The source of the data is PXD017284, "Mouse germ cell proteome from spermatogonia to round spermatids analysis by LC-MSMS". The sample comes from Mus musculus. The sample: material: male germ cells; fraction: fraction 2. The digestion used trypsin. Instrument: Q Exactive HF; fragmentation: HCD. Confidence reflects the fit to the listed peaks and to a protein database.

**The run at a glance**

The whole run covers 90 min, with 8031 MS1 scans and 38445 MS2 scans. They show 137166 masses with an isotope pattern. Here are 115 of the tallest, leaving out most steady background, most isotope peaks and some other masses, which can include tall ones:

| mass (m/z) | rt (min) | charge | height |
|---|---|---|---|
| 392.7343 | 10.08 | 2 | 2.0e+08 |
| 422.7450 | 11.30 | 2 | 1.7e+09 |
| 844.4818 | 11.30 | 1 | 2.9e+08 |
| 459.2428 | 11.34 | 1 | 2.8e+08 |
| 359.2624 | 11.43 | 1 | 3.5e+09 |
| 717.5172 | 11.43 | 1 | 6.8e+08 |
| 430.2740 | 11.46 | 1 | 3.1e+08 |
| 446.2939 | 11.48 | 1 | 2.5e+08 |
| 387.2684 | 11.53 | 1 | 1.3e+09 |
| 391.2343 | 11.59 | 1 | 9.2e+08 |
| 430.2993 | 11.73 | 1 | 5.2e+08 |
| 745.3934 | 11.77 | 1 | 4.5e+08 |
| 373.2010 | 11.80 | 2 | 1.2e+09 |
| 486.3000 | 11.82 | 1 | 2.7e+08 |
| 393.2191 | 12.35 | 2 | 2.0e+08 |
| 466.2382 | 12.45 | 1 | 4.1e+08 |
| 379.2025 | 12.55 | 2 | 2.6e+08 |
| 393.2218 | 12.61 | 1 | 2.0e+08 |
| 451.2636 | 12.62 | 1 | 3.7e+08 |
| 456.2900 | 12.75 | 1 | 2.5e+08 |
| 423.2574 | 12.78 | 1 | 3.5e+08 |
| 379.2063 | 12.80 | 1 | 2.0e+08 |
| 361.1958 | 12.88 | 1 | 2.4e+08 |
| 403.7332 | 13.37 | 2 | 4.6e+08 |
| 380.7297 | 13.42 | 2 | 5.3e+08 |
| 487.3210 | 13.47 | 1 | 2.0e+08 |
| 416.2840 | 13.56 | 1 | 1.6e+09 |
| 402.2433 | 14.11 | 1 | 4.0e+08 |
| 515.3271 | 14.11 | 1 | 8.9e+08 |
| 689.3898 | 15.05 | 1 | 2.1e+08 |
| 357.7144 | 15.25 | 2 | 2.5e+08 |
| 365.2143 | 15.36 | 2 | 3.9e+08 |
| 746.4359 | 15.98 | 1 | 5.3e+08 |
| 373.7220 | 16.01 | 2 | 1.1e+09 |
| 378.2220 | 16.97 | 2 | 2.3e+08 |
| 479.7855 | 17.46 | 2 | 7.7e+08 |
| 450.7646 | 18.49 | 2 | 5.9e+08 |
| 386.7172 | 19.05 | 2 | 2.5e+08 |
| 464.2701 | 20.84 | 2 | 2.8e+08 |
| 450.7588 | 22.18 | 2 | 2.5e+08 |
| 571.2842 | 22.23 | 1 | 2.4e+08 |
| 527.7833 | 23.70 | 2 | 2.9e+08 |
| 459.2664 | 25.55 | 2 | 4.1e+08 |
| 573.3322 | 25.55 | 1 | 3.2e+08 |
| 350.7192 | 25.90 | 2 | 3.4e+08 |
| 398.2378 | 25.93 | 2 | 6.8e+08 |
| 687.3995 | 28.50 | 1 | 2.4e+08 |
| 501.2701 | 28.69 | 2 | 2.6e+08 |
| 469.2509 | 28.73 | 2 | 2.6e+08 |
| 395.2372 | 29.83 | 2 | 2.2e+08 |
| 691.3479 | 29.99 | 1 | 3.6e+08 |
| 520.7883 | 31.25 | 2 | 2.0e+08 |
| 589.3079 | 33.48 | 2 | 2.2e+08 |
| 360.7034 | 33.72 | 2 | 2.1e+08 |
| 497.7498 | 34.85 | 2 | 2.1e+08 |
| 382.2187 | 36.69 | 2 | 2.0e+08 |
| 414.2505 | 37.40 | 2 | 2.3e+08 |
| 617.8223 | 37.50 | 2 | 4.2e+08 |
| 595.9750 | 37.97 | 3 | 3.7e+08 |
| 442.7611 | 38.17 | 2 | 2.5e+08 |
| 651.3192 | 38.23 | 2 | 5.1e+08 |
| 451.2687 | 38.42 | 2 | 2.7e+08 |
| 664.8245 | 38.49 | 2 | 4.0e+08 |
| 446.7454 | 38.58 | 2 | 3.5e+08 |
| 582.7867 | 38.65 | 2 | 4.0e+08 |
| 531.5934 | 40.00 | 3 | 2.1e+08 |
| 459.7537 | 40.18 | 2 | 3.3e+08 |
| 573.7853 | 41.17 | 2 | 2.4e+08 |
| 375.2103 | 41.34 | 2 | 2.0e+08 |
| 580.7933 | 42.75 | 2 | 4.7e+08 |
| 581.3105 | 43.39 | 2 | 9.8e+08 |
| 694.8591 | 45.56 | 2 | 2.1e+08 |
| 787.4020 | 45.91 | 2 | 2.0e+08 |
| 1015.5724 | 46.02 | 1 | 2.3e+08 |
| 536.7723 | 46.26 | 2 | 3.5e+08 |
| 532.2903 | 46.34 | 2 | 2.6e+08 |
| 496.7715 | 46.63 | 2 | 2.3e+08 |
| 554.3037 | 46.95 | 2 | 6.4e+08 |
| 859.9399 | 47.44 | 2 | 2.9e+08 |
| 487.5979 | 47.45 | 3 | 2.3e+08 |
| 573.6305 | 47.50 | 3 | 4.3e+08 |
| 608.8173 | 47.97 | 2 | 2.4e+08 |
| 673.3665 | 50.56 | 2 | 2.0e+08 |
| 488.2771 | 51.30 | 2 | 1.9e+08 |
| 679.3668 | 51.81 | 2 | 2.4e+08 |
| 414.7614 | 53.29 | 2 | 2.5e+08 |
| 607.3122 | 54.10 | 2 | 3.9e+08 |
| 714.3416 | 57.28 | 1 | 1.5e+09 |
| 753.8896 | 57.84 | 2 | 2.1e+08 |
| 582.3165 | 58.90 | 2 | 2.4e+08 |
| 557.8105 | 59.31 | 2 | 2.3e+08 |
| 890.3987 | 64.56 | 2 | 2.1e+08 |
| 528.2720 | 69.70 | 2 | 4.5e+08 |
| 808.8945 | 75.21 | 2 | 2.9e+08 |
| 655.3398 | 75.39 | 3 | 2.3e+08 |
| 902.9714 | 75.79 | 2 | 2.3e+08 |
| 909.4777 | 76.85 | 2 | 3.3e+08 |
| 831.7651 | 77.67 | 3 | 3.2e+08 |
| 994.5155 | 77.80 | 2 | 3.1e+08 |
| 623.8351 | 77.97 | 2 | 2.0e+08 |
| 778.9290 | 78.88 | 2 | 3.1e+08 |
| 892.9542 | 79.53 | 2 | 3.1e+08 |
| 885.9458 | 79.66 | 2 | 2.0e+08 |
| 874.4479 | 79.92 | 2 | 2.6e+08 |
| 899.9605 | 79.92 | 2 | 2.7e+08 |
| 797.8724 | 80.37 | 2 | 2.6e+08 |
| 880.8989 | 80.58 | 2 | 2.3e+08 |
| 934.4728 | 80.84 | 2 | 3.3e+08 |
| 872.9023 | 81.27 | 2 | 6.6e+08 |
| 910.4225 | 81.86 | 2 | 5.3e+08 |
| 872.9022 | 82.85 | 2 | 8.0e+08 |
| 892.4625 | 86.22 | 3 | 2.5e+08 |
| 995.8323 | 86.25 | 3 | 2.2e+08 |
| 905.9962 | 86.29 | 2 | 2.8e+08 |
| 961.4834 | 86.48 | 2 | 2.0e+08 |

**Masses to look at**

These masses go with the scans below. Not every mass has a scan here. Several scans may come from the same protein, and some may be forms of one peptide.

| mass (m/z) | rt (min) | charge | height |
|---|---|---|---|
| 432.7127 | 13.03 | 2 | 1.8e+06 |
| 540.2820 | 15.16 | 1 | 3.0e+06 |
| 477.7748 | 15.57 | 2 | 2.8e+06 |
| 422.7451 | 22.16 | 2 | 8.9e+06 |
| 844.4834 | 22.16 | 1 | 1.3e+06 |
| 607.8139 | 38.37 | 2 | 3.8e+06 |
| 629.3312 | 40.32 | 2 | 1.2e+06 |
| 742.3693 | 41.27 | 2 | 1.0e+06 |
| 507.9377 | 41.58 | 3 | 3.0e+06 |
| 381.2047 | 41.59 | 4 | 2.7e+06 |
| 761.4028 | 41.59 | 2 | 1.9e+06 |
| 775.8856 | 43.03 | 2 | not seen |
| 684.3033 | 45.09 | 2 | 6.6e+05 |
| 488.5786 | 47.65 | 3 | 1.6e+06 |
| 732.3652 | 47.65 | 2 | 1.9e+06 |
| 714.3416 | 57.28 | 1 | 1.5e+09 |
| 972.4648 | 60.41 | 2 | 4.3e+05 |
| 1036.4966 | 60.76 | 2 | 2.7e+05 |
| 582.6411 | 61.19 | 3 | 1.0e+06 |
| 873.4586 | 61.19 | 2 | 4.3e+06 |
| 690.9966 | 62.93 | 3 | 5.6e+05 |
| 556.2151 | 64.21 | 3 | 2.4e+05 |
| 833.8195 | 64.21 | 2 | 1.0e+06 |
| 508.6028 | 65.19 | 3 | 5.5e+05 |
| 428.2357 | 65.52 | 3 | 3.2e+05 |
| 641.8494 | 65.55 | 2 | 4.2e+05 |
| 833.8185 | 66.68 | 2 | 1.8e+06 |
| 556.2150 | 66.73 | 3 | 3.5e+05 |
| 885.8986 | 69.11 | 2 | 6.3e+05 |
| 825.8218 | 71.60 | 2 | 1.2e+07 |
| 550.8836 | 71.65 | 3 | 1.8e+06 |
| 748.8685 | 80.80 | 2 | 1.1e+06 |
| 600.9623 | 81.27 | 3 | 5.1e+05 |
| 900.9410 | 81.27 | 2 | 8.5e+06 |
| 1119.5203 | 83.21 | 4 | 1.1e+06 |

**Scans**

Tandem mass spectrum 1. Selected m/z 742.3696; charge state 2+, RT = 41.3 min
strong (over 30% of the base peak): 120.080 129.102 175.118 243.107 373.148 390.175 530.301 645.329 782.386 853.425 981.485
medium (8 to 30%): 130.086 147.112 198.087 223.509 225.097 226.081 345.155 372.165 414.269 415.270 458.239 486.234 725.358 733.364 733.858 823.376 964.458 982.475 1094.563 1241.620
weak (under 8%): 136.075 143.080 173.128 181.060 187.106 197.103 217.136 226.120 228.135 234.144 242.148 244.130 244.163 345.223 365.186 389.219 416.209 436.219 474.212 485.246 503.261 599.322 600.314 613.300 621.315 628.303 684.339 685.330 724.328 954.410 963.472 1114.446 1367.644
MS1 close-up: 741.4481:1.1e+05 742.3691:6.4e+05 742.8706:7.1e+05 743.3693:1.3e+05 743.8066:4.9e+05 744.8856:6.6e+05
Plausible peptides: {"QNFLQAHN[+0.9840]GQGLR": "very strong"}
Protein: Tyrosine-protein phosphatase non-receptor type 23 (Ptpn23, Q6PB44)
Peak annotations:
- immonium F, 120.08
- y1, 175.12
- b2-H2O, 225.10
- b2-NH3, 226.08
- int. LQ, 242.15
- b2, 243.11
- y3, 345.22
- b3-H2O, 372.17
- b3-NH3, 373.15
- int. FLQ, 389.22
- b3, 390.18
- b4-H2O, 485.25
- b4-NH3, 486.23
- b4, 503.26
- y5, 530.30
- b5-H2O, 613.30
- y11 2+, 621.32
- y6-NH3, 628.30
- y6, 645.33
- b6-H2O, 684.34
- b6-NH3, 685.33
- precursor-H2O 2+, 733.36
- precursor-NH3 2+, 733.86
- y7, 782.39
- y8, 853.43
- y9-NH3, 964.46
- y9, 981.49
- y10, 1094.56
- y11, 1241.62

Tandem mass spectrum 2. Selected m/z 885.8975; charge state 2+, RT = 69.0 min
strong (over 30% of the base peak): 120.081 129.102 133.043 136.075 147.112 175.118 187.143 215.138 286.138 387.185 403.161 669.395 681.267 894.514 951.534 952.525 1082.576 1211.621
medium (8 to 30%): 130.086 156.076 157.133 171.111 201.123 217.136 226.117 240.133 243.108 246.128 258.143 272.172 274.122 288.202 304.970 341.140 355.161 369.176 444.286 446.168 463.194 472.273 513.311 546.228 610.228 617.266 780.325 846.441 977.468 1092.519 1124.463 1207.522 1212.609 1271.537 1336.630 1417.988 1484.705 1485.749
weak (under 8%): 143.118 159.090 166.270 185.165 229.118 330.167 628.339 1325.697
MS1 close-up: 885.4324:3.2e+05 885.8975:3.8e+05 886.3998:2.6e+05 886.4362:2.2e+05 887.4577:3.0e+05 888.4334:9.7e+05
Plausible peptides: {"TLDGIFSEQVAM[+15.9949]GYSH": "very strong"}
Protein: Protein RCC2 (Rcc2, Q8BK67)
Peak annotations:
- immonium F, 120.08
- immonium Y, 136.08
- y1, 156.08
- a2, 187.14
- b2, 215.14
- y2, 243.11
- int. LDG, 286.14
- b3, 330.17
- b4-H2O, 369.18
- b4, 387.19
- y4, 463.19
- y5-CH4SO, 546.23
- y5, 610.23
- y6-CH4SO, 617.27
- y6, 681.27
- y7, 780.33
- y10, 1124.46
- y11, 1271.54

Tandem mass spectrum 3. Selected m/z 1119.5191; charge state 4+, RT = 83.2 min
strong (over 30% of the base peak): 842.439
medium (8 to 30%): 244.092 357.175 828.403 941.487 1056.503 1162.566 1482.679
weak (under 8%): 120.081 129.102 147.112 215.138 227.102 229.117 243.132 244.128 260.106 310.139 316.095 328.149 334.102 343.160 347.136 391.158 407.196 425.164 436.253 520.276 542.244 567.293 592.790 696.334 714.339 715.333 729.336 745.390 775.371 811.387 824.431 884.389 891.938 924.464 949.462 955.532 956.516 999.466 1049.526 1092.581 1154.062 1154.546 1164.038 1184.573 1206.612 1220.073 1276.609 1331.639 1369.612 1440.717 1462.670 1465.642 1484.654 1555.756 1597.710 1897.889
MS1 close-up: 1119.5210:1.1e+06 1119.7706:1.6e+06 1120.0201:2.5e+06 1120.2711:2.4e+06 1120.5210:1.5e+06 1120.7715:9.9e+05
Plausible peptides: {"IEDKNEVLDQFMDSMQLDPETVDNLDAYNHIPPQLMEK": "very strong"}
Protein: Tyrosine-protein phosphatase non-receptor type 23 (Ptpn23, Q6PB44)
Peak annotations:
- immonium F, 120.08
- y1-H2O, 129.10
- y1, 147.11
- a2, 215.14
- int. PE, 227.10
- int. EV, 229.12
- b2, 243.13
- int. NE, 244.09
- int. DK, 244.13
- int. MQ, 260.11
- int. PET-H2O, 310.14
- int. MDS-H2O, 316.10
- int. PET, 328.15
- int. MDS, 334.10
- int. NEV, 343.16
- int. SMQ, 347.14
- int. LDQ, 357.18
- int. DQF, 391.16
- y3, 407.20
- int. IPPQ, 436.25
- y4, 520.28
- int. PETVD, 542.24
- int. PPQLM, 567.29
- b10 2+, 592.79
- int. PPQLME, 696.33
- b6, 729.34
- y6, 745.39
- y20 3+, 775.37
- b7-NH3, 811.39
- y7-H2O, 824.43
- b7, 828.40
- y7, 842.44
- y15 2+, 891.94
- b8-NH3, 924.46
- b8, 941.49
- y16 2+, 949.46
- y8, 955.53
- y18 2+, 1049.53
- b9, 1056.50
- y9, 1092.58
- y20-NH3 2+, 1154.06
- y20 2+, 1162.57
- b10, 1184.57
- y10, 1206.61
- y21 2+, 1220.07
- y22 2+, 1276.61
- b11, 1331.64
- y12, 1440.72
- b12, 1462.67
- y13, 1555.76
- y16, 1897.89

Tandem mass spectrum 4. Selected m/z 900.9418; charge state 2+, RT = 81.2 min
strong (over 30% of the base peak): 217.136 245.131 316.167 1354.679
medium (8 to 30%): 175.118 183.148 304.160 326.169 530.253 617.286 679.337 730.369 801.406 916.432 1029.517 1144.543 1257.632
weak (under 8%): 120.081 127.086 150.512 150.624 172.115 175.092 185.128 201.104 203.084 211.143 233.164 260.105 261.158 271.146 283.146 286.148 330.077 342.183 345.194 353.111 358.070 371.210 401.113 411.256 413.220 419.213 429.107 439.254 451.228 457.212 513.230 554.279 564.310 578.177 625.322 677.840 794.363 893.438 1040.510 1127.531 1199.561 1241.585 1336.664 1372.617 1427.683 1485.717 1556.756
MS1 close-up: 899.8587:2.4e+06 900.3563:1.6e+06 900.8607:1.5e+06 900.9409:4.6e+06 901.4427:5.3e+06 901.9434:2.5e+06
Plausible peptides: {"MLAMPLDLDALSPEER": "very strong"}
Protein: Large ribosomal subunit protein mL55 (Mrpl55, Q9CZ83)
Peak annotations:
- y1, 175.12
- int. PL-CO, 183.15
- int. LA, 185.13
- int. AM, 203.08
- int. PL, 211.14
- a2, 217.14
- b2, 245.13
- y2-H2O, 286.15
- y2, 304.16
- b3, 316.17
- int. PLD, 326.17
- int. MPL, 342.18
- int. LAMP, 413.22
- int. PLDL, 439.25
- int. MPLD, 457.21
- y4-NH3, 513.23
- y4, 530.25
- int. PLDLD, 554.28
- y5, 617.29
- y12 2+, 677.84
- y6, 730.37
- y7, 801.41
- y8, 916.43
- y9, 1029.52
- y10, 1144.54
- y11, 1257.63
- y12-H2O, 1336.66
- y12, 1354.68
- y13, 1485.72
- y14, 1556.76

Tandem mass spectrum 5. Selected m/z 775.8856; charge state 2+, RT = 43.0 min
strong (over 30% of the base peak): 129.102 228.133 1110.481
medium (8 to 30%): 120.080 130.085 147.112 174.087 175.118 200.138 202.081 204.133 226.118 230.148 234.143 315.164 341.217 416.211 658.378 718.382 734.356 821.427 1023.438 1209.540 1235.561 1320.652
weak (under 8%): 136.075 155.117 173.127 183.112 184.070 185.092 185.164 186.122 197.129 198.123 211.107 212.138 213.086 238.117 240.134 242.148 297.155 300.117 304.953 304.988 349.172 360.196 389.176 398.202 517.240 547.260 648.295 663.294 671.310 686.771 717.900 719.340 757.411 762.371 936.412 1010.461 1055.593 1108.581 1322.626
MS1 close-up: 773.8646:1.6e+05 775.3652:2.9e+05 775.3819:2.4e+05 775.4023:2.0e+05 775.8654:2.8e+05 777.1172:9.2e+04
Plausible peptides: {"LNLVSSSDGTC[+57.0215]VAAR isolated at M+1": "very strong"}
Protein: KAT8 regulatory NSL complex subunit 1 (Kansl1, Q80TG1)
Peak annotations:
- y1, 175.12
- a2, 200.14
- b2-NH3, 211.11
- b2, 228.13
- int. VAA, 242.15
- b3, 341.22
- y7, 734.36
- y9, 936.41
- y10, 1023.44
- y11, 1110.48
- y12, 1209.54
- y13, 1322.63

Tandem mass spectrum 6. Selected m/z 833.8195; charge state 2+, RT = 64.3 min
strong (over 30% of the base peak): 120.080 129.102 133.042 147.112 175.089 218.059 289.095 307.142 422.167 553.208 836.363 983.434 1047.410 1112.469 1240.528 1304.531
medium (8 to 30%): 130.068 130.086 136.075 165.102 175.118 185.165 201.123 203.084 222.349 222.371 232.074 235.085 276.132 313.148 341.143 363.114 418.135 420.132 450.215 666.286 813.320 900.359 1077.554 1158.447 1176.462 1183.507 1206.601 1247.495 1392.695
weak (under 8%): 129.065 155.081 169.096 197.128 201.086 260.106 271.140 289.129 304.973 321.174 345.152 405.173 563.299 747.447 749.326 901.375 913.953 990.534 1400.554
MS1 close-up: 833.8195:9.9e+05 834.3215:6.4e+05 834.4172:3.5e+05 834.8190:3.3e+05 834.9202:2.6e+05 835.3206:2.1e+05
Plausible peptides: {"MAC[+57.0215]GAEFSM[+15.9949]LMDC[+57.0215]K": "very strong"}
Protein: Protein RCC2 (Rcc2, Q8BK67)
Peak annotations:
- immonium F, 120.08
- int. GA, 129.07
- y1-H2O, 129.10
- y1-NH3, 130.09
- immonium C(cam), 133.04
- y1, 147.11
- a2, 175.09
- int. AE, 201.09
- b2, 203.08
- int. C[+57.0215]G, 218.06
- int. AC[+57.0215], 232.07
- int. AC[+57.0215]G, 289.10
- y2-H2O, 289.13
- y2, 307.14
- b3, 363.11
- int. GAEF, 405.17
- int. C[+57.0215]GAE, 418.14
- b4, 420.13
- y3, 422.17
- y4, 553.21
- y5, 666.29
- y6-CH4SO, 749.33
- y6, 813.32
- y7-CH4SO, 836.36
- y7, 900.36
- y8, 1047.41
- y9-CH4SO, 1112.47
- y9-H2O, 1158.45
- y9, 1176.46
- y10-CH4SO, 1183.51
- y11-CH4SO, 1240.53
- y10, 1247.50
- y11, 1304.53
- y12-CH4SO, 1400.55

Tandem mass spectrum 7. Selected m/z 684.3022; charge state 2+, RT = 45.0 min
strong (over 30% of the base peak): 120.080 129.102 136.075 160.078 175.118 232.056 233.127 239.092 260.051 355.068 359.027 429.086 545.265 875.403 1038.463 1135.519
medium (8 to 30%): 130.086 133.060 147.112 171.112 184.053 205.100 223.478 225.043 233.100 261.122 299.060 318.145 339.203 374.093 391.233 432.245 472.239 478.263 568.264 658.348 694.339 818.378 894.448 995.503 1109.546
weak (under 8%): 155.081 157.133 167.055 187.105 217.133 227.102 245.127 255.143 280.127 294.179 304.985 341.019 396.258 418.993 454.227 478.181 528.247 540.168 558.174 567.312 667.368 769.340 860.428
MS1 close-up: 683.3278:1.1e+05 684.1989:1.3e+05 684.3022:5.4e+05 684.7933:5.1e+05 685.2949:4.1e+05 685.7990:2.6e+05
Plausible peptides: {"MTPYGC[+57.0215]LPTGDR": "very strong"}
Protein: Phosphatidylinositol 4,5-bisphosphate 3-kinase catalytic subunit delta isoform (Pik3cd, O35904)
Peak annotations:
- immonium Y, 136.08
- y1, 175.12
- a2, 205.10
- int. PYG, 318.15
- y5-NH3, 528.25
- y5, 545.27
- y10 2+, 568.26
- y6, 658.35
- y7, 818.38
- y8, 875.40
- y9, 1038.46
- y10, 1135.52

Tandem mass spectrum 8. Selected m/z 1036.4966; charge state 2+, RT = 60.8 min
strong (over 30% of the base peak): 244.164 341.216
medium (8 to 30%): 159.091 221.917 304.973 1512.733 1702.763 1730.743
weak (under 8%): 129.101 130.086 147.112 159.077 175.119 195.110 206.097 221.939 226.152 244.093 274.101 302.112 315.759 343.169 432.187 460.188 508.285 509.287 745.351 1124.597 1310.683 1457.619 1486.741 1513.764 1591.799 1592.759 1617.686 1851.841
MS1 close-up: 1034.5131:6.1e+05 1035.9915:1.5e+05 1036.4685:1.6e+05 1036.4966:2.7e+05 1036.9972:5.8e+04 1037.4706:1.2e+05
Plausible peptides: {"SADWVSDWSSRPENIPPK isolated at M+1": "very strong"}
Protein: BCL2/adenovirus E1B 19 kDa protein-interacting protein 3-like (Bnip3l, Q9Z2F7)
Peak annotations:
- y1-H2O, 129.10
- y1-NH3, 130.09
- y1, 147.11
- b2, 159.08
- immonium W, 159.09
- int. PP, 195.11
- y2-H2O, 226.15
- int. EN, 244.09
- y2, 244.16
- b3, 274.10
- int. DW, 302.11
- y3, 341.22
- y10, 1124.60
- y11, 1310.68
- y13, 1512.73
- b14, 1617.69

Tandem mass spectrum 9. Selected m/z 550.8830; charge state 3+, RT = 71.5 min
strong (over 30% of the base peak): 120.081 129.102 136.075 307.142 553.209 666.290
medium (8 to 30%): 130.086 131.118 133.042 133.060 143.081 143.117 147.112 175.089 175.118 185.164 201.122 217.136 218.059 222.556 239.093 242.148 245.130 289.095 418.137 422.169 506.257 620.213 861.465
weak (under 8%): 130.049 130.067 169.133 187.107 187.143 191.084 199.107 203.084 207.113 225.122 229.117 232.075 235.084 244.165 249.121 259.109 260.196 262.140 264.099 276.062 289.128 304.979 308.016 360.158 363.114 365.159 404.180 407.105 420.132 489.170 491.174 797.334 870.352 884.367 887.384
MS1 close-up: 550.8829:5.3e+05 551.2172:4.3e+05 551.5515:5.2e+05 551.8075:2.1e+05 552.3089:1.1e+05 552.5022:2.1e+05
Relative to scan 6, this peptide measures about 16.00 Da lighter. The peaks in common include that scan's b2, b3, b4, y1, y2, y3, y4 and y5. Shifted by that mass: that scan's y6 to 797.33, y7 to 884.37.
Plausible peptides: {"MAC[+57.0215]GAEFSMLMDC[+57.0215]K": "very strong"}
Protein: Protein RCC2 (Rcc2, Q8BK67)
Peak annotations:
- immonium F, 120.08
- y1-H2O, 129.10
- y1-NH3, 130.09
- immonium C(cam), 133.04
- y1, 147.11
- a2, 175.09
- b2, 203.08
- int. ML-CO, 217.14
- int. C[+57.0215]G, 218.06
- int. AC[+57.0215], 232.08
- int. ML, 245.13
- int. DC[+57.0215], 276.06
- int. AC[+57.0215]G, 289.10
- y2, 307.14
- int. LMD, 360.16
- b3, 363.11
- int. MDC[+57.0215], 407.11
- int. C[+57.0215]GAE, 418.14
- b4, 420.13
- y3, 422.17
- b5, 491.17
- y4, 553.21
- b6, 620.21
- y5, 666.29
- y6, 797.33
- y7, 884.37

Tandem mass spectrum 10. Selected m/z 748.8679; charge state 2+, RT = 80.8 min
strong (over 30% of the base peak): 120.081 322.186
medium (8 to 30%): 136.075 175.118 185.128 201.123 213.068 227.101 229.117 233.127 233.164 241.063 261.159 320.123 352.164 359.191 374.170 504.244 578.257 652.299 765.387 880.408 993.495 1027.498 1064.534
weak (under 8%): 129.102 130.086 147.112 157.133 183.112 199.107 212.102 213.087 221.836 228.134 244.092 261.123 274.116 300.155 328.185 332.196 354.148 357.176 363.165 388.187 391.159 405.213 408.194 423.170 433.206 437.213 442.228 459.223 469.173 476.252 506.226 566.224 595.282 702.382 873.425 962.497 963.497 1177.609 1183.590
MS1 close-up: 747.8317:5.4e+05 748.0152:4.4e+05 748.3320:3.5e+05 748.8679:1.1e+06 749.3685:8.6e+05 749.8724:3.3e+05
Plausible peptides: {"GDFLALDLGGTN[+0.9840]FR": "very strong"}
Protein: Hexokinase-2 (Hk2, O08528) (or a close relative)
Peak annotations:
- immonium F, 120.08
- int. LA-CO, 157.13
- y1, 175.12
- int. LA, 185.13
- int. LD-CO, 201.12
- int. LGG, 228.13
- int. LD, 229.12
- int. FL-CO, 233.16
- int. FL, 261.16
- int. ALD, 300.16
- b3, 320.12
- y2, 322.19
- int. FLA, 332.20
- a4, 405.21
- b4, 433.21
- y3, 437.21
- b5, 504.24
- y5-NH3, 578.26
- y5, 595.28
- y6, 652.30
- y7, 765.39
- y8, 880.41
- y9, 993.50
- y10, 1064.53
- y11, 1177.61

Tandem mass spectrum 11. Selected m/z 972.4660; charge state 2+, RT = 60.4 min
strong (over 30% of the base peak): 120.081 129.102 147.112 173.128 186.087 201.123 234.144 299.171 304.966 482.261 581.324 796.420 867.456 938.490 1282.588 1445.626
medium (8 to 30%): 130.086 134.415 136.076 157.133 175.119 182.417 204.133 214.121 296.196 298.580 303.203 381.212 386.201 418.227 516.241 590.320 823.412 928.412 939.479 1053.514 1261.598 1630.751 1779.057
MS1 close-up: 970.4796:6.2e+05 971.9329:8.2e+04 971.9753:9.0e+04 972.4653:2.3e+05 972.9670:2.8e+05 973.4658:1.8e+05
Plausible peptides: {"LSIGQYDNDAASQVTFSK": "very strong"}
Protein: Tensin-3 (Tns3, Q5SSZ5)
Peak annotations:
- immonium F, 120.08
- y1-H2O, 129.10
- y1-NH3, 130.09
- immonium Y, 136.08
- y1, 147.11
- a2, 173.13
- int. GQ, 186.09
- b2, 201.12
- y2, 234.14
- b3-H2O, 296.20
- int. IGQ, 299.17
- y3, 381.21
- int. SIGQ, 386.20
- y4, 482.26
- y5, 581.32
- y7, 796.42
- y8, 867.46
- y9, 938.49
- y10, 1053.51
- y12, 1282.59
- y13, 1445.63
- y15, 1630.75

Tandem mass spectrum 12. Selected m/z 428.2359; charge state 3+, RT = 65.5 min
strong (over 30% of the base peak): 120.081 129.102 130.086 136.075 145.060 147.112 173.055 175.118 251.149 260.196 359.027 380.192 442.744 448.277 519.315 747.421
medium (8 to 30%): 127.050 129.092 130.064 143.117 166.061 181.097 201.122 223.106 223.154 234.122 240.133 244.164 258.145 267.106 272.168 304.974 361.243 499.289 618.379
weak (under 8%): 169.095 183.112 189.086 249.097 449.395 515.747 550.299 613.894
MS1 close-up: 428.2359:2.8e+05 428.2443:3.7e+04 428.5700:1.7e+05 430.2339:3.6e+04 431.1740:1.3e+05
Plausible peptides: {"DGLLHEVASTLK": "very strong"}
Protein: Rho guanine nucleotide exchange factor 5 (Arhgef5, E9Q7D5)
Peak annotations:
- y1-H2O, 129.10
- y1-NH3, 130.09
- a2, 145.06
- y1, 147.11
- b2, 173.06
- a3, 258.15
- y2, 260.20
- y3, 361.24
- int. LHE, 380.19
- y8 2+, 442.74
- y4, 448.28
- y9 2+, 499.29
- y5, 519.32
- y6, 618.38
- y7, 747.42

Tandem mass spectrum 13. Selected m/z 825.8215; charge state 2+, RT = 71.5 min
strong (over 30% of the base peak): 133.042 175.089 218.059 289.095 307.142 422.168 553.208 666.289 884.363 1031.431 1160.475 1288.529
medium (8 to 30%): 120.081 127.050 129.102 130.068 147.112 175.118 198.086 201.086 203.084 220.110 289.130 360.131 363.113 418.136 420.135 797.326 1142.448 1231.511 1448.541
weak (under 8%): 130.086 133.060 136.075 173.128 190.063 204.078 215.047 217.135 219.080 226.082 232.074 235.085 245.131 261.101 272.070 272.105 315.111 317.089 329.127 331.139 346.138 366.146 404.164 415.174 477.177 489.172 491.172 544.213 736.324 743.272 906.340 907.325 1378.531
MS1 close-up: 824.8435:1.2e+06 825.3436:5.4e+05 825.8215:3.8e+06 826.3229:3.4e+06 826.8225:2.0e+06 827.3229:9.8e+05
Same neutral mass as scan 9, in a different charge state and at about the same time. Shared peaks include that scan's b5, y1, y2, y3, y4, y5, y6 and y7.
Plausible peptides: {"MAC[+57.0215]GAEFSMLMDC[+57.0215]K": "very strong"}
Protein: Protein RCC2 (Rcc2, Q8BK67)
Peak annotations:
- immonium F, 120.08
- y1-H2O, 129.10
- y1-NH3, 130.09
- immonium C(cam), 133.04
- y1, 147.11
- a2, 175.09
- int. C[+57.0215]G-CO, 190.06
- int. AE, 201.09
- b2, 203.08
- int. AC[+57.0215]-CO, 204.08
- int. ML-CO, 217.14
- int. C[+57.0215]G, 218.06
- int. SM, 219.08
- int. AC[+57.0215], 232.07
- int. ML, 245.13
- int. AC[+57.0215]G, 289.10
- y2-H2O, 289.13
- y2, 307.14
- int. AC[+57.0215]GA, 360.13
- b3, 363.11
- int. FSM, 366.15
- int. C[+57.0215]GAE, 418.14
- b4, 420.14
- y3, 422.17
- b5, 491.17
- y4, 553.21
- y5, 666.29
- y6, 797.33
- y7, 884.36
- y8, 1031.43
- y9, 1160.48
- y10, 1231.51
- y11, 1288.53

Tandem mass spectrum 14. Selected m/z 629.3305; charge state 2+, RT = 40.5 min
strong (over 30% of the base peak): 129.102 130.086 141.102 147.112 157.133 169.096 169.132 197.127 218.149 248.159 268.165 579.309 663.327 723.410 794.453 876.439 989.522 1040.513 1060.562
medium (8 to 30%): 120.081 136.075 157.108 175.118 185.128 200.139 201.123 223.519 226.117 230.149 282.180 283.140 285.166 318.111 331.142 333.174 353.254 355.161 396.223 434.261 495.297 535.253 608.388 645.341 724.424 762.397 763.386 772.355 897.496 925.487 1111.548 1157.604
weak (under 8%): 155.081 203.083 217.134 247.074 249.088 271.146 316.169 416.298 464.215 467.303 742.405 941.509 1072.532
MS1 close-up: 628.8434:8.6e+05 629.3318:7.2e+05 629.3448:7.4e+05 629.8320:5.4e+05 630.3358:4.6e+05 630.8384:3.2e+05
Plausible peptides: {"RQPILDAMDAK": "very strong"}
Protein: Serine/threonine-protein kinase 3 (Stk3, Q9JI10)
Peak annotations:
- y1-H2O, 129.10
- y1-NH3, 130.09
- y1, 147.11
- y2-H2O, 200.14
- y2-NH3, 201.12
- y2, 218.15
- b2, 285.17
- int. DAM, 318.11
- y3, 333.17
- y4, 464.22
- a4, 467.30
- b4, 495.30
- y5, 535.25
- b5, 608.39
- b6, 723.41
- b7, 794.45
- y8, 876.44
- a8, 897.50
- b8, 925.49
- b9, 1040.51
- b10, 1111.55

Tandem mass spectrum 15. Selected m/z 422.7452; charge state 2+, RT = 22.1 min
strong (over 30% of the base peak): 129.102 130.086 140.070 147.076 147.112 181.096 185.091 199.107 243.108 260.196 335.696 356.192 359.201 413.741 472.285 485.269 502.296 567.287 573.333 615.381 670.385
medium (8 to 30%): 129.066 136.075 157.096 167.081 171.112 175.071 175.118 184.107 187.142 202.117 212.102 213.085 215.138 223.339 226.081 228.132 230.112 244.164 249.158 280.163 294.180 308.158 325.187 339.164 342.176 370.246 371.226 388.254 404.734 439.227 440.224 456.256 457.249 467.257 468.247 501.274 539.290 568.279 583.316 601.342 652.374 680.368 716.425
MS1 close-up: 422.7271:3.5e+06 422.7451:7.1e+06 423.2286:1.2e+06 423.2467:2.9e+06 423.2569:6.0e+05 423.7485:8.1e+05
Plausible peptides: {"QTLNQLK": "very strong"}
Protein: CCR4-NOT transcription complex subunit 10 (Cnot10, Q8BH15)
Peak annotations:
- y1-H2O, 129.10
- y1-NH3, 130.09
- y1, 147.11
- a2, 202.12
- b2-H2O, 212.10
- b2-NH3, 213.09
- b2, 230.11
- y2, 260.20
- b3-H2O, 325.19
- int. LNQ, 356.19
- y3-H2O, 370.25
- y3-NH3, 371.23
- y3, 388.25
- precursor-H2O 2+, 413.74
- b4-H2O, 439.23
- y4-NH3, 485.27
- y4, 502.30
- b5-H2O, 567.29
- y5, 615.38
- b6-H2O, 680.37
- y6, 716.43

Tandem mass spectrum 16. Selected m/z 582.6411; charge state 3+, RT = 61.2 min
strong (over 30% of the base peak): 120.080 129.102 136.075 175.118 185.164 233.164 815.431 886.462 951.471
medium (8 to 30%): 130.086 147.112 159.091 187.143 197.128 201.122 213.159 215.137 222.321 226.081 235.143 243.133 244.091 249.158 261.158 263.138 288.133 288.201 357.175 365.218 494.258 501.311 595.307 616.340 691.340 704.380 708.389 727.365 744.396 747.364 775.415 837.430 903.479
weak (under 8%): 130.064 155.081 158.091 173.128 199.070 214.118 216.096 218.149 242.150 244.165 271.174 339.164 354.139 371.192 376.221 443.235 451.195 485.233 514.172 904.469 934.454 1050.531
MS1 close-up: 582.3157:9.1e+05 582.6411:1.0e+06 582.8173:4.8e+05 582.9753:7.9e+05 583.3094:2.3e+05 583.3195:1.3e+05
Plausible peptides: {"VYLEQNLAAQDNVLR": "very strong"}
Protein: Tyrosine-protein phosphatase non-receptor type 23 (Ptpn23, Q6PB44)
Peak annotations:
- immonium Y, 136.08
- y1-NH3, 158.09
- y1, 175.12
- a2, 235.14
- b2, 263.14
- y2-NH3, 271.17
- y2, 288.20
- int. LEQ, 371.19
- b3, 376.22
- int. LEQN, 485.23
- y4, 501.31
- y5, 616.34
- y6-NH3, 727.37
- y6, 744.40
- b6, 747.36
- y7, 815.43
- y8, 886.46

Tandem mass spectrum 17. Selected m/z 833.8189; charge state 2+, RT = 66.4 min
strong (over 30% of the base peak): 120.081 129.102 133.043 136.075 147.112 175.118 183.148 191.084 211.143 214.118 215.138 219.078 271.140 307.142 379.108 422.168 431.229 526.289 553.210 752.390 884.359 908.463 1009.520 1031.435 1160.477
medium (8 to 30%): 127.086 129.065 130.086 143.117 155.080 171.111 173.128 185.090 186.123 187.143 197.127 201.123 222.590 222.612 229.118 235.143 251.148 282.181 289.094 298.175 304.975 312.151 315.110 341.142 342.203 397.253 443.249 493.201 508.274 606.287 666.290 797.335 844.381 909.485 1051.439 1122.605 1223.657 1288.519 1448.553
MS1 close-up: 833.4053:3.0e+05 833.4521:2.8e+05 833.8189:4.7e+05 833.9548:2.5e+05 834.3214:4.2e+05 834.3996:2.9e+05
Same precursor as scan 6, but 2 min later. A modification may sit on another residue here, which would move the fragments between the two sites. Recurring here: that scan's y1, y2, y3, y4 and y5.
Plausible peptides: {"M[+15.9949]AC[+57.0215]GAEFSMLMDC[+57.0215]K": "very strong"}
Protein: Protein RCC2 (Rcc2, Q8BK67)
Peak annotations:
- immonium F, 120.08
- y1-H2O, 129.10
- y1-NH3, 130.09
- immonium C(cam), 133.04
- y1, 147.11
- b2-CH4SO, 155.08
- a2, 191.08
- b2, 219.08
- int. AC[+57.0215]G, 289.09
- y2, 307.14
- b3-CH4SO, 315.11
- b3, 379.11
- y3, 422.17
- y4, 553.21
- y5, 666.29
- y6, 797.34
- y7, 884.36
- y8, 1031.44
- y9, 1160.48
- y11, 1288.52
- y12, 1448.55

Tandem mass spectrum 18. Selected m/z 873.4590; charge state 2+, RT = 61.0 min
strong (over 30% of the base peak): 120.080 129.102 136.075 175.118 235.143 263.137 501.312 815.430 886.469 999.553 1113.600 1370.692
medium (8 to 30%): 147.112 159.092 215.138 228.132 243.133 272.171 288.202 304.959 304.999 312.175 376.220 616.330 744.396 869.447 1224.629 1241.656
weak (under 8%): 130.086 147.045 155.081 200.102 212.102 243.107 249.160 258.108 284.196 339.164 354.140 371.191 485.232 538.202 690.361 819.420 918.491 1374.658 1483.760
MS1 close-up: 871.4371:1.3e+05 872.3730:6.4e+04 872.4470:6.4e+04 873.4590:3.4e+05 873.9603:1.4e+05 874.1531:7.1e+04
The same neutral mass as scan 16, at another charge and at about the same time. Recurring here: that scan's b3, y1, y2, y4, y5, y6, y7 and y8.
Plausible peptides: {"VYLEQNLAAQDNVLR": "very strong"}
Protein: Tyrosine-protein phosphatase non-receptor type 23 (Ptpn23, Q6PB44)
Peak annotations:
- immonium Y, 136.08
- y1, 175.12
- int. AQ, 200.10
- int. LE-CO, 215.14
- int. NL, 228.13
- a2, 235.14
- int. QN, 243.11
- int. LE, 243.13
- int. EQ, 258.11
- b2, 263.14
- y2, 288.20
- int. LEQ, 371.19
- b3, 376.22
- int. LEQN, 485.23
- y4, 501.31
- y5, 616.33
- y6, 744.40
- y7, 815.43
- y8-NH3, 869.45
- y8, 886.47
- y9, 999.55
- y10, 1113.60
- y11-NH3, 1224.63
- y11, 1241.66
- y12, 1370.69
- y13, 1483.76

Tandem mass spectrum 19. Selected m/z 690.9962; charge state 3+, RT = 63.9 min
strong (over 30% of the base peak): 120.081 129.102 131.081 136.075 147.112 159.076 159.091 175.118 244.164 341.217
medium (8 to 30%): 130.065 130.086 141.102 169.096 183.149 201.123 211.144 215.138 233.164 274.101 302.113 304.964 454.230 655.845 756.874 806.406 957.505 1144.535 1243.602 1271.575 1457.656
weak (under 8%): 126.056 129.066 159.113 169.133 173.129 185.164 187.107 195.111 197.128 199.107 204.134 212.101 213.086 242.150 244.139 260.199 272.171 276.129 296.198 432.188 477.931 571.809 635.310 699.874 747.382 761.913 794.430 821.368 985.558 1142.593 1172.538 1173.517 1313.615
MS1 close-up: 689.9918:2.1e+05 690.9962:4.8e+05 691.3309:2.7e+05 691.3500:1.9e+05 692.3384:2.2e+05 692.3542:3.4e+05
Plausible peptides: {"SADWVSDWSSRPENIPPK": "very strong"}
Protein: BCL2/adenovirus E1B 19 kDa protein-interacting protein 3-like (Bnip3l, Q9Z2F7)
Peak annotations:
- y1-H2O, 129.10
- y1-NH3, 130.09
- a2, 131.08
- y1, 147.11
- b2, 159.08
- immonium W, 159.09
- y2, 244.16
- b3, 274.10
- y3, 341.22
- int. PENI, 454.23
- y11 2+, 655.85
- y13 2+, 756.87
- y7, 794.43
- y14 2+, 806.41

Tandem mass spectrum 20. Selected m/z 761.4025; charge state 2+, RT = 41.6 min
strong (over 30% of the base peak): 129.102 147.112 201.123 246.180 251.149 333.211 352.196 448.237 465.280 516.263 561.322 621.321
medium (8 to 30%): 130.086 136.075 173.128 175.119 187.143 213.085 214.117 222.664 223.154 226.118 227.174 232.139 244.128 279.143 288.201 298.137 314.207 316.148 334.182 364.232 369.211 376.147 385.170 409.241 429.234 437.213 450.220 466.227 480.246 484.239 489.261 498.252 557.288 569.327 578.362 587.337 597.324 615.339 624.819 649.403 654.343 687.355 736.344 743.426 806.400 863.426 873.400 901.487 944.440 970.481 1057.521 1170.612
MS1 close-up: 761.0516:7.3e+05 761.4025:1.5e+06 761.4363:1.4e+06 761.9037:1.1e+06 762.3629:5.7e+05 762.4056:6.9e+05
Plausible peptides: {"TIHLLAHDPDYVK": "very strong"}
Protein: Sister chromatid cohesion protein PDS5 homolog B (Pds5b, Q4VA53)
Peak annotations:
- y1-H2O, 129.10
- y1-NH3, 130.09
- immonium Y, 136.08
- y1, 147.11
- a2, 187.14
- int. DP, 213.09
- int. IH-CO, 223.15
- int. LL, 227.17
- y2, 246.18
- int. IH, 251.15
- b3-H2O, 334.18
- b3, 352.20
- int. IHL, 364.23
- int. PDY, 376.15
- y3, 409.24
- y7 2+, 437.21
- b4, 465.28
- b10 2+, 557.29
- b5, 578.36
- y5, 621.32
- b6, 649.40
- y11 2+, 654.34
- y6, 736.34
- y7, 873.40
- b8, 901.49
- y8, 944.44
- y9, 1057.52
- y10, 1170.61

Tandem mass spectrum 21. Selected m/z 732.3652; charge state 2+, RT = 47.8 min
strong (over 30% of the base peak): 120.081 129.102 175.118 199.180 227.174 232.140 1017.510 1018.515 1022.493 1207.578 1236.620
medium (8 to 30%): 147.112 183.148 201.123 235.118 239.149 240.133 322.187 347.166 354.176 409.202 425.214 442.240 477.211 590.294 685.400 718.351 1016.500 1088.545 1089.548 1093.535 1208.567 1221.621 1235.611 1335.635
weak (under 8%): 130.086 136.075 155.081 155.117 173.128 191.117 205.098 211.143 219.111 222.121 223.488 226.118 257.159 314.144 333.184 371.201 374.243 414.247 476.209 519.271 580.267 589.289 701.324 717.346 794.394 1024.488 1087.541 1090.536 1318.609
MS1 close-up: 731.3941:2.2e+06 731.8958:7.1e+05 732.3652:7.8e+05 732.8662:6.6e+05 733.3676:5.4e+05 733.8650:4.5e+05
Plausible peptides: {"KQNAPMTLEEFR": "very strong"}
Protein: Golgi-specific brefeldin A-resistance guanine nucleotide exchange factor 1 (Gbf1, Q6DFZ1)
Peak annotations:
- immonium F, 120.08
- y1, 175.12
- b2-H2O, 239.15
- b2-NH3, 240.13
- b2, 257.16
- int. QNA, 314.14
- y2, 322.19
- b3-NH3, 354.18
- b3, 371.20
- a4, 414.25
- b4-NH3, 425.21
- b4, 442.24
- y4, 580.27
- y6, 794.39
- y8, 1022.49
- y9, 1093.54
- y10, 1207.58
- y11-NH3, 1318.61
- y11, 1335.64

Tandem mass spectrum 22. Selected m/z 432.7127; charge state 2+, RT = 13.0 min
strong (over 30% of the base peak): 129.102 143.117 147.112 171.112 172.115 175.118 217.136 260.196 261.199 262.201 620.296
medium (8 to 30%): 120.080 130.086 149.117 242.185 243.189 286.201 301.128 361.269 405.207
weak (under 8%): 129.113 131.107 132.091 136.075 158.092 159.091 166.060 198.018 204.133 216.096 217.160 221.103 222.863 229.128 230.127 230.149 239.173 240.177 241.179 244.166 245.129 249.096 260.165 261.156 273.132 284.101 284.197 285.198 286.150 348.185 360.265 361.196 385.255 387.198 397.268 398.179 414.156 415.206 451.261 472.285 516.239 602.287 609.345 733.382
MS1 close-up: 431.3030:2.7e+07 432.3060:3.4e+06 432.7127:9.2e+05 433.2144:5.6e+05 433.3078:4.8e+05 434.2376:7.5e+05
Plausible peptides: {"MISQGSGGK": "very strong"}
Protein: CCR4-NOT transcription complex subunit 10 (Cnot10, Q8BH15)
Peak annotations:
- y1-H2O, 129.10
- y1-NH3, 130.09
- y1, 147.11
- y2, 204.13
- a2, 217.14
- b2, 245.13
- y3, 261.16
- y4, 348.19
- y5-H2O, 387.20
- y5, 405.21
- y6-NH3, 516.24
- y7-H2O, 602.29
- y7, 620.30
- y8, 733.38

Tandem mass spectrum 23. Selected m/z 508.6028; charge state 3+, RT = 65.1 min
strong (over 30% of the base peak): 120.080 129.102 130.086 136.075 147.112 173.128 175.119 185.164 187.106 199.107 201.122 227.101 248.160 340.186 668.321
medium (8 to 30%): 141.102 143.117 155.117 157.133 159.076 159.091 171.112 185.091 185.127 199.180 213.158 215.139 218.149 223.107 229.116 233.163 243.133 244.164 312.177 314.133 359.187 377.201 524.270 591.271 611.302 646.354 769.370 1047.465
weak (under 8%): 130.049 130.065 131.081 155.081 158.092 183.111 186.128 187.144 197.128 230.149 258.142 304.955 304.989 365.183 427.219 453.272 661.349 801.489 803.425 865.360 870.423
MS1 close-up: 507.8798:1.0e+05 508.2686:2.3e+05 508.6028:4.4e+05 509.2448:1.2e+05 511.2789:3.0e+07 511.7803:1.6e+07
Plausible peptides: {"LSPELLTTGSFETK isolated at M+1": "very strong"}
Protein: Hexokinase-2 (Hk2, O08528)
Peak annotations:
- immonium F, 120.08
- y1-H2O, 129.10
- y1-NH3, 130.09
- y1, 147.11
- a2, 173.13
- b2-H2O, 183.11
- b2, 201.12
- y2-H2O, 230.15
- y2, 248.16
- int. SPE, 314.13
- int. PEL, 340.19
- y3-H2O, 359.19
- y3, 377.20
- b4, 427.22
- int. PELL, 453.27
- y4, 524.27
- y5, 611.30
- y6, 668.32
- y7, 769.37
- y8, 870.42

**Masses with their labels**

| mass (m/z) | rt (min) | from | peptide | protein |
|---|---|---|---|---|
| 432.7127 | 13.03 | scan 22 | MISQGSGGK | Cnot10 |
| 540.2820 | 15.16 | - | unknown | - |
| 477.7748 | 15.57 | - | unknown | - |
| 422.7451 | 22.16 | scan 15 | QTLNQLK | Cnot10 |
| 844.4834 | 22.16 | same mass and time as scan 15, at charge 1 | QTLNQLK | Cnot10 |
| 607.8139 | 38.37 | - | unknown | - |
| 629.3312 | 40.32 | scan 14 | RQPILDAMDAK | Stk3 |
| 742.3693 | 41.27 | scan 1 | QNFLQAHN[+0.9840]GQGLR | Ptpn23 |
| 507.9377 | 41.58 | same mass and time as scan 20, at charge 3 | TIHLLAHDPDYVK | Pds5b |
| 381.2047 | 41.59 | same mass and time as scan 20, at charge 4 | TIHLLAHDPDYVK | Pds5b |
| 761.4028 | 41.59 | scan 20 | TIHLLAHDPDYVK | Pds5b |
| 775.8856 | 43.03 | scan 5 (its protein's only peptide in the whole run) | LNLVSSSDGTC[+57.0215]VAAR isolated at M+1 | Kansl1 (rests on one peptide) |
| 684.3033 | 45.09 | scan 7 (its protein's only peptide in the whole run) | MTPYGC[+57.0215]LPTGDR | Pik3cd (rests on one peptide) |
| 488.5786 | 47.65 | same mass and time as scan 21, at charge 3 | KQNAPMTLEEFR | Gbf1 |
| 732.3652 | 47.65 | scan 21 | KQNAPMTLEEFR | Gbf1 |
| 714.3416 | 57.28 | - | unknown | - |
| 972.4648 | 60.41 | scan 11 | LSIGQYDNDAASQVTFSK | Tns3 |
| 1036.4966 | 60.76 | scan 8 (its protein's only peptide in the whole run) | SADWVSDWSSRPENIPPK isolated at M+1 | Bnip3l (rests on one peptide) |
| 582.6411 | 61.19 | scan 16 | VYLEQNLAAQDNVLR | Ptpn23 |
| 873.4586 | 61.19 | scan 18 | VYLEQNLAAQDNVLR | Ptpn23 |
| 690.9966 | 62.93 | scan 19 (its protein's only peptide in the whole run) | SADWVSDWSSRPENIPPK | Bnip3l (rests on one peptide) |
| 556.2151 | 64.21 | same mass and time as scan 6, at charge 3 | MAC[+57.0215]GAEFSM[+15.9949]LMDC[+57.0215]K | Rcc2 |
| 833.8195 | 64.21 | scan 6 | MAC[+57.0215]GAEFSM[+15.9949]LMDC[+57.0215]K | Rcc2 |
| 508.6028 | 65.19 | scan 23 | LSPELLTTGSFETK isolated at M+1 | Hk2 |
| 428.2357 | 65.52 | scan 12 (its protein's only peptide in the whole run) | DGLLHEVASTLK | Arhgef5 (rests on one peptide) |
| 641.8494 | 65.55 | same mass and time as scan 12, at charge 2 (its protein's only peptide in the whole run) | DGLLHEVASTLK | Arhgef5 (rests on one peptide) |
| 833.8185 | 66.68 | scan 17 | M[+15.9949]AC[+57.0215]GAEFSMLMDC[+57.0215]K | Rcc2 |
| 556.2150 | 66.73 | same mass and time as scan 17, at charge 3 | M[+15.9949]AC[+57.0215]GAEFSMLMDC[+57.0215]K | Rcc2 |
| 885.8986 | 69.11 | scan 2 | TLDGIFSEQVAM[+15.9949]GYSH | Rcc2 |
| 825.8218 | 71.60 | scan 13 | MAC[+57.0215]GAEFSMLMDC[+57.0215]K | Rcc2 |
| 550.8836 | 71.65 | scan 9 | MAC[+57.0215]GAEFSMLMDC[+57.0215]K | Rcc2 |
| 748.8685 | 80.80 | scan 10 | GDFLALDLGGTN[+0.9840]FR | Hk2 (or a close relative) |
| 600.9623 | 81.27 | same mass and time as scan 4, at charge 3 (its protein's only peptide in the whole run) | MLAMPLDLDALSPEER | Mrpl55 (rests on one peptide) |
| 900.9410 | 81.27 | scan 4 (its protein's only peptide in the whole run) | MLAMPLDLDALSPEER | Mrpl55 (rests on one peptide) |
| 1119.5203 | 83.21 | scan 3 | IEDKNEVLDQFMDSMQLDPETVDNLDAYNHIPPQLMEK | Ptpn23 |

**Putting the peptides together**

- Scans 1, 3, 16 and 18: 3 peptides of Tyrosine-protein phosphatase non-receptor type 23 (Ptpn23, Q6PB44). These scans cover residues 387-424, 616-630 and 1659-1671 of its 1692 residues.
- Scans 2, 6, 9, 13 and 17: 2 peptides of Protein RCC2 (Rcc2, Q8BK67). These scans cover residues 257-270 and 478-493 of its 520 residues.
- Scans 10 and 23: 2 peptides of Hexokinase-2 (Hk2, O08528). These scans cover residues 324-337 and 526-539 of its 917 residues. 1 of the peptides could also come from a close relative.
- Scans 15 and 22: 2 peptides of CCR4-NOT transcription complex subunit 10 (Cnot10, Q8BH15). These scans cover residues 85-91 and 178-186 of its 744 residues.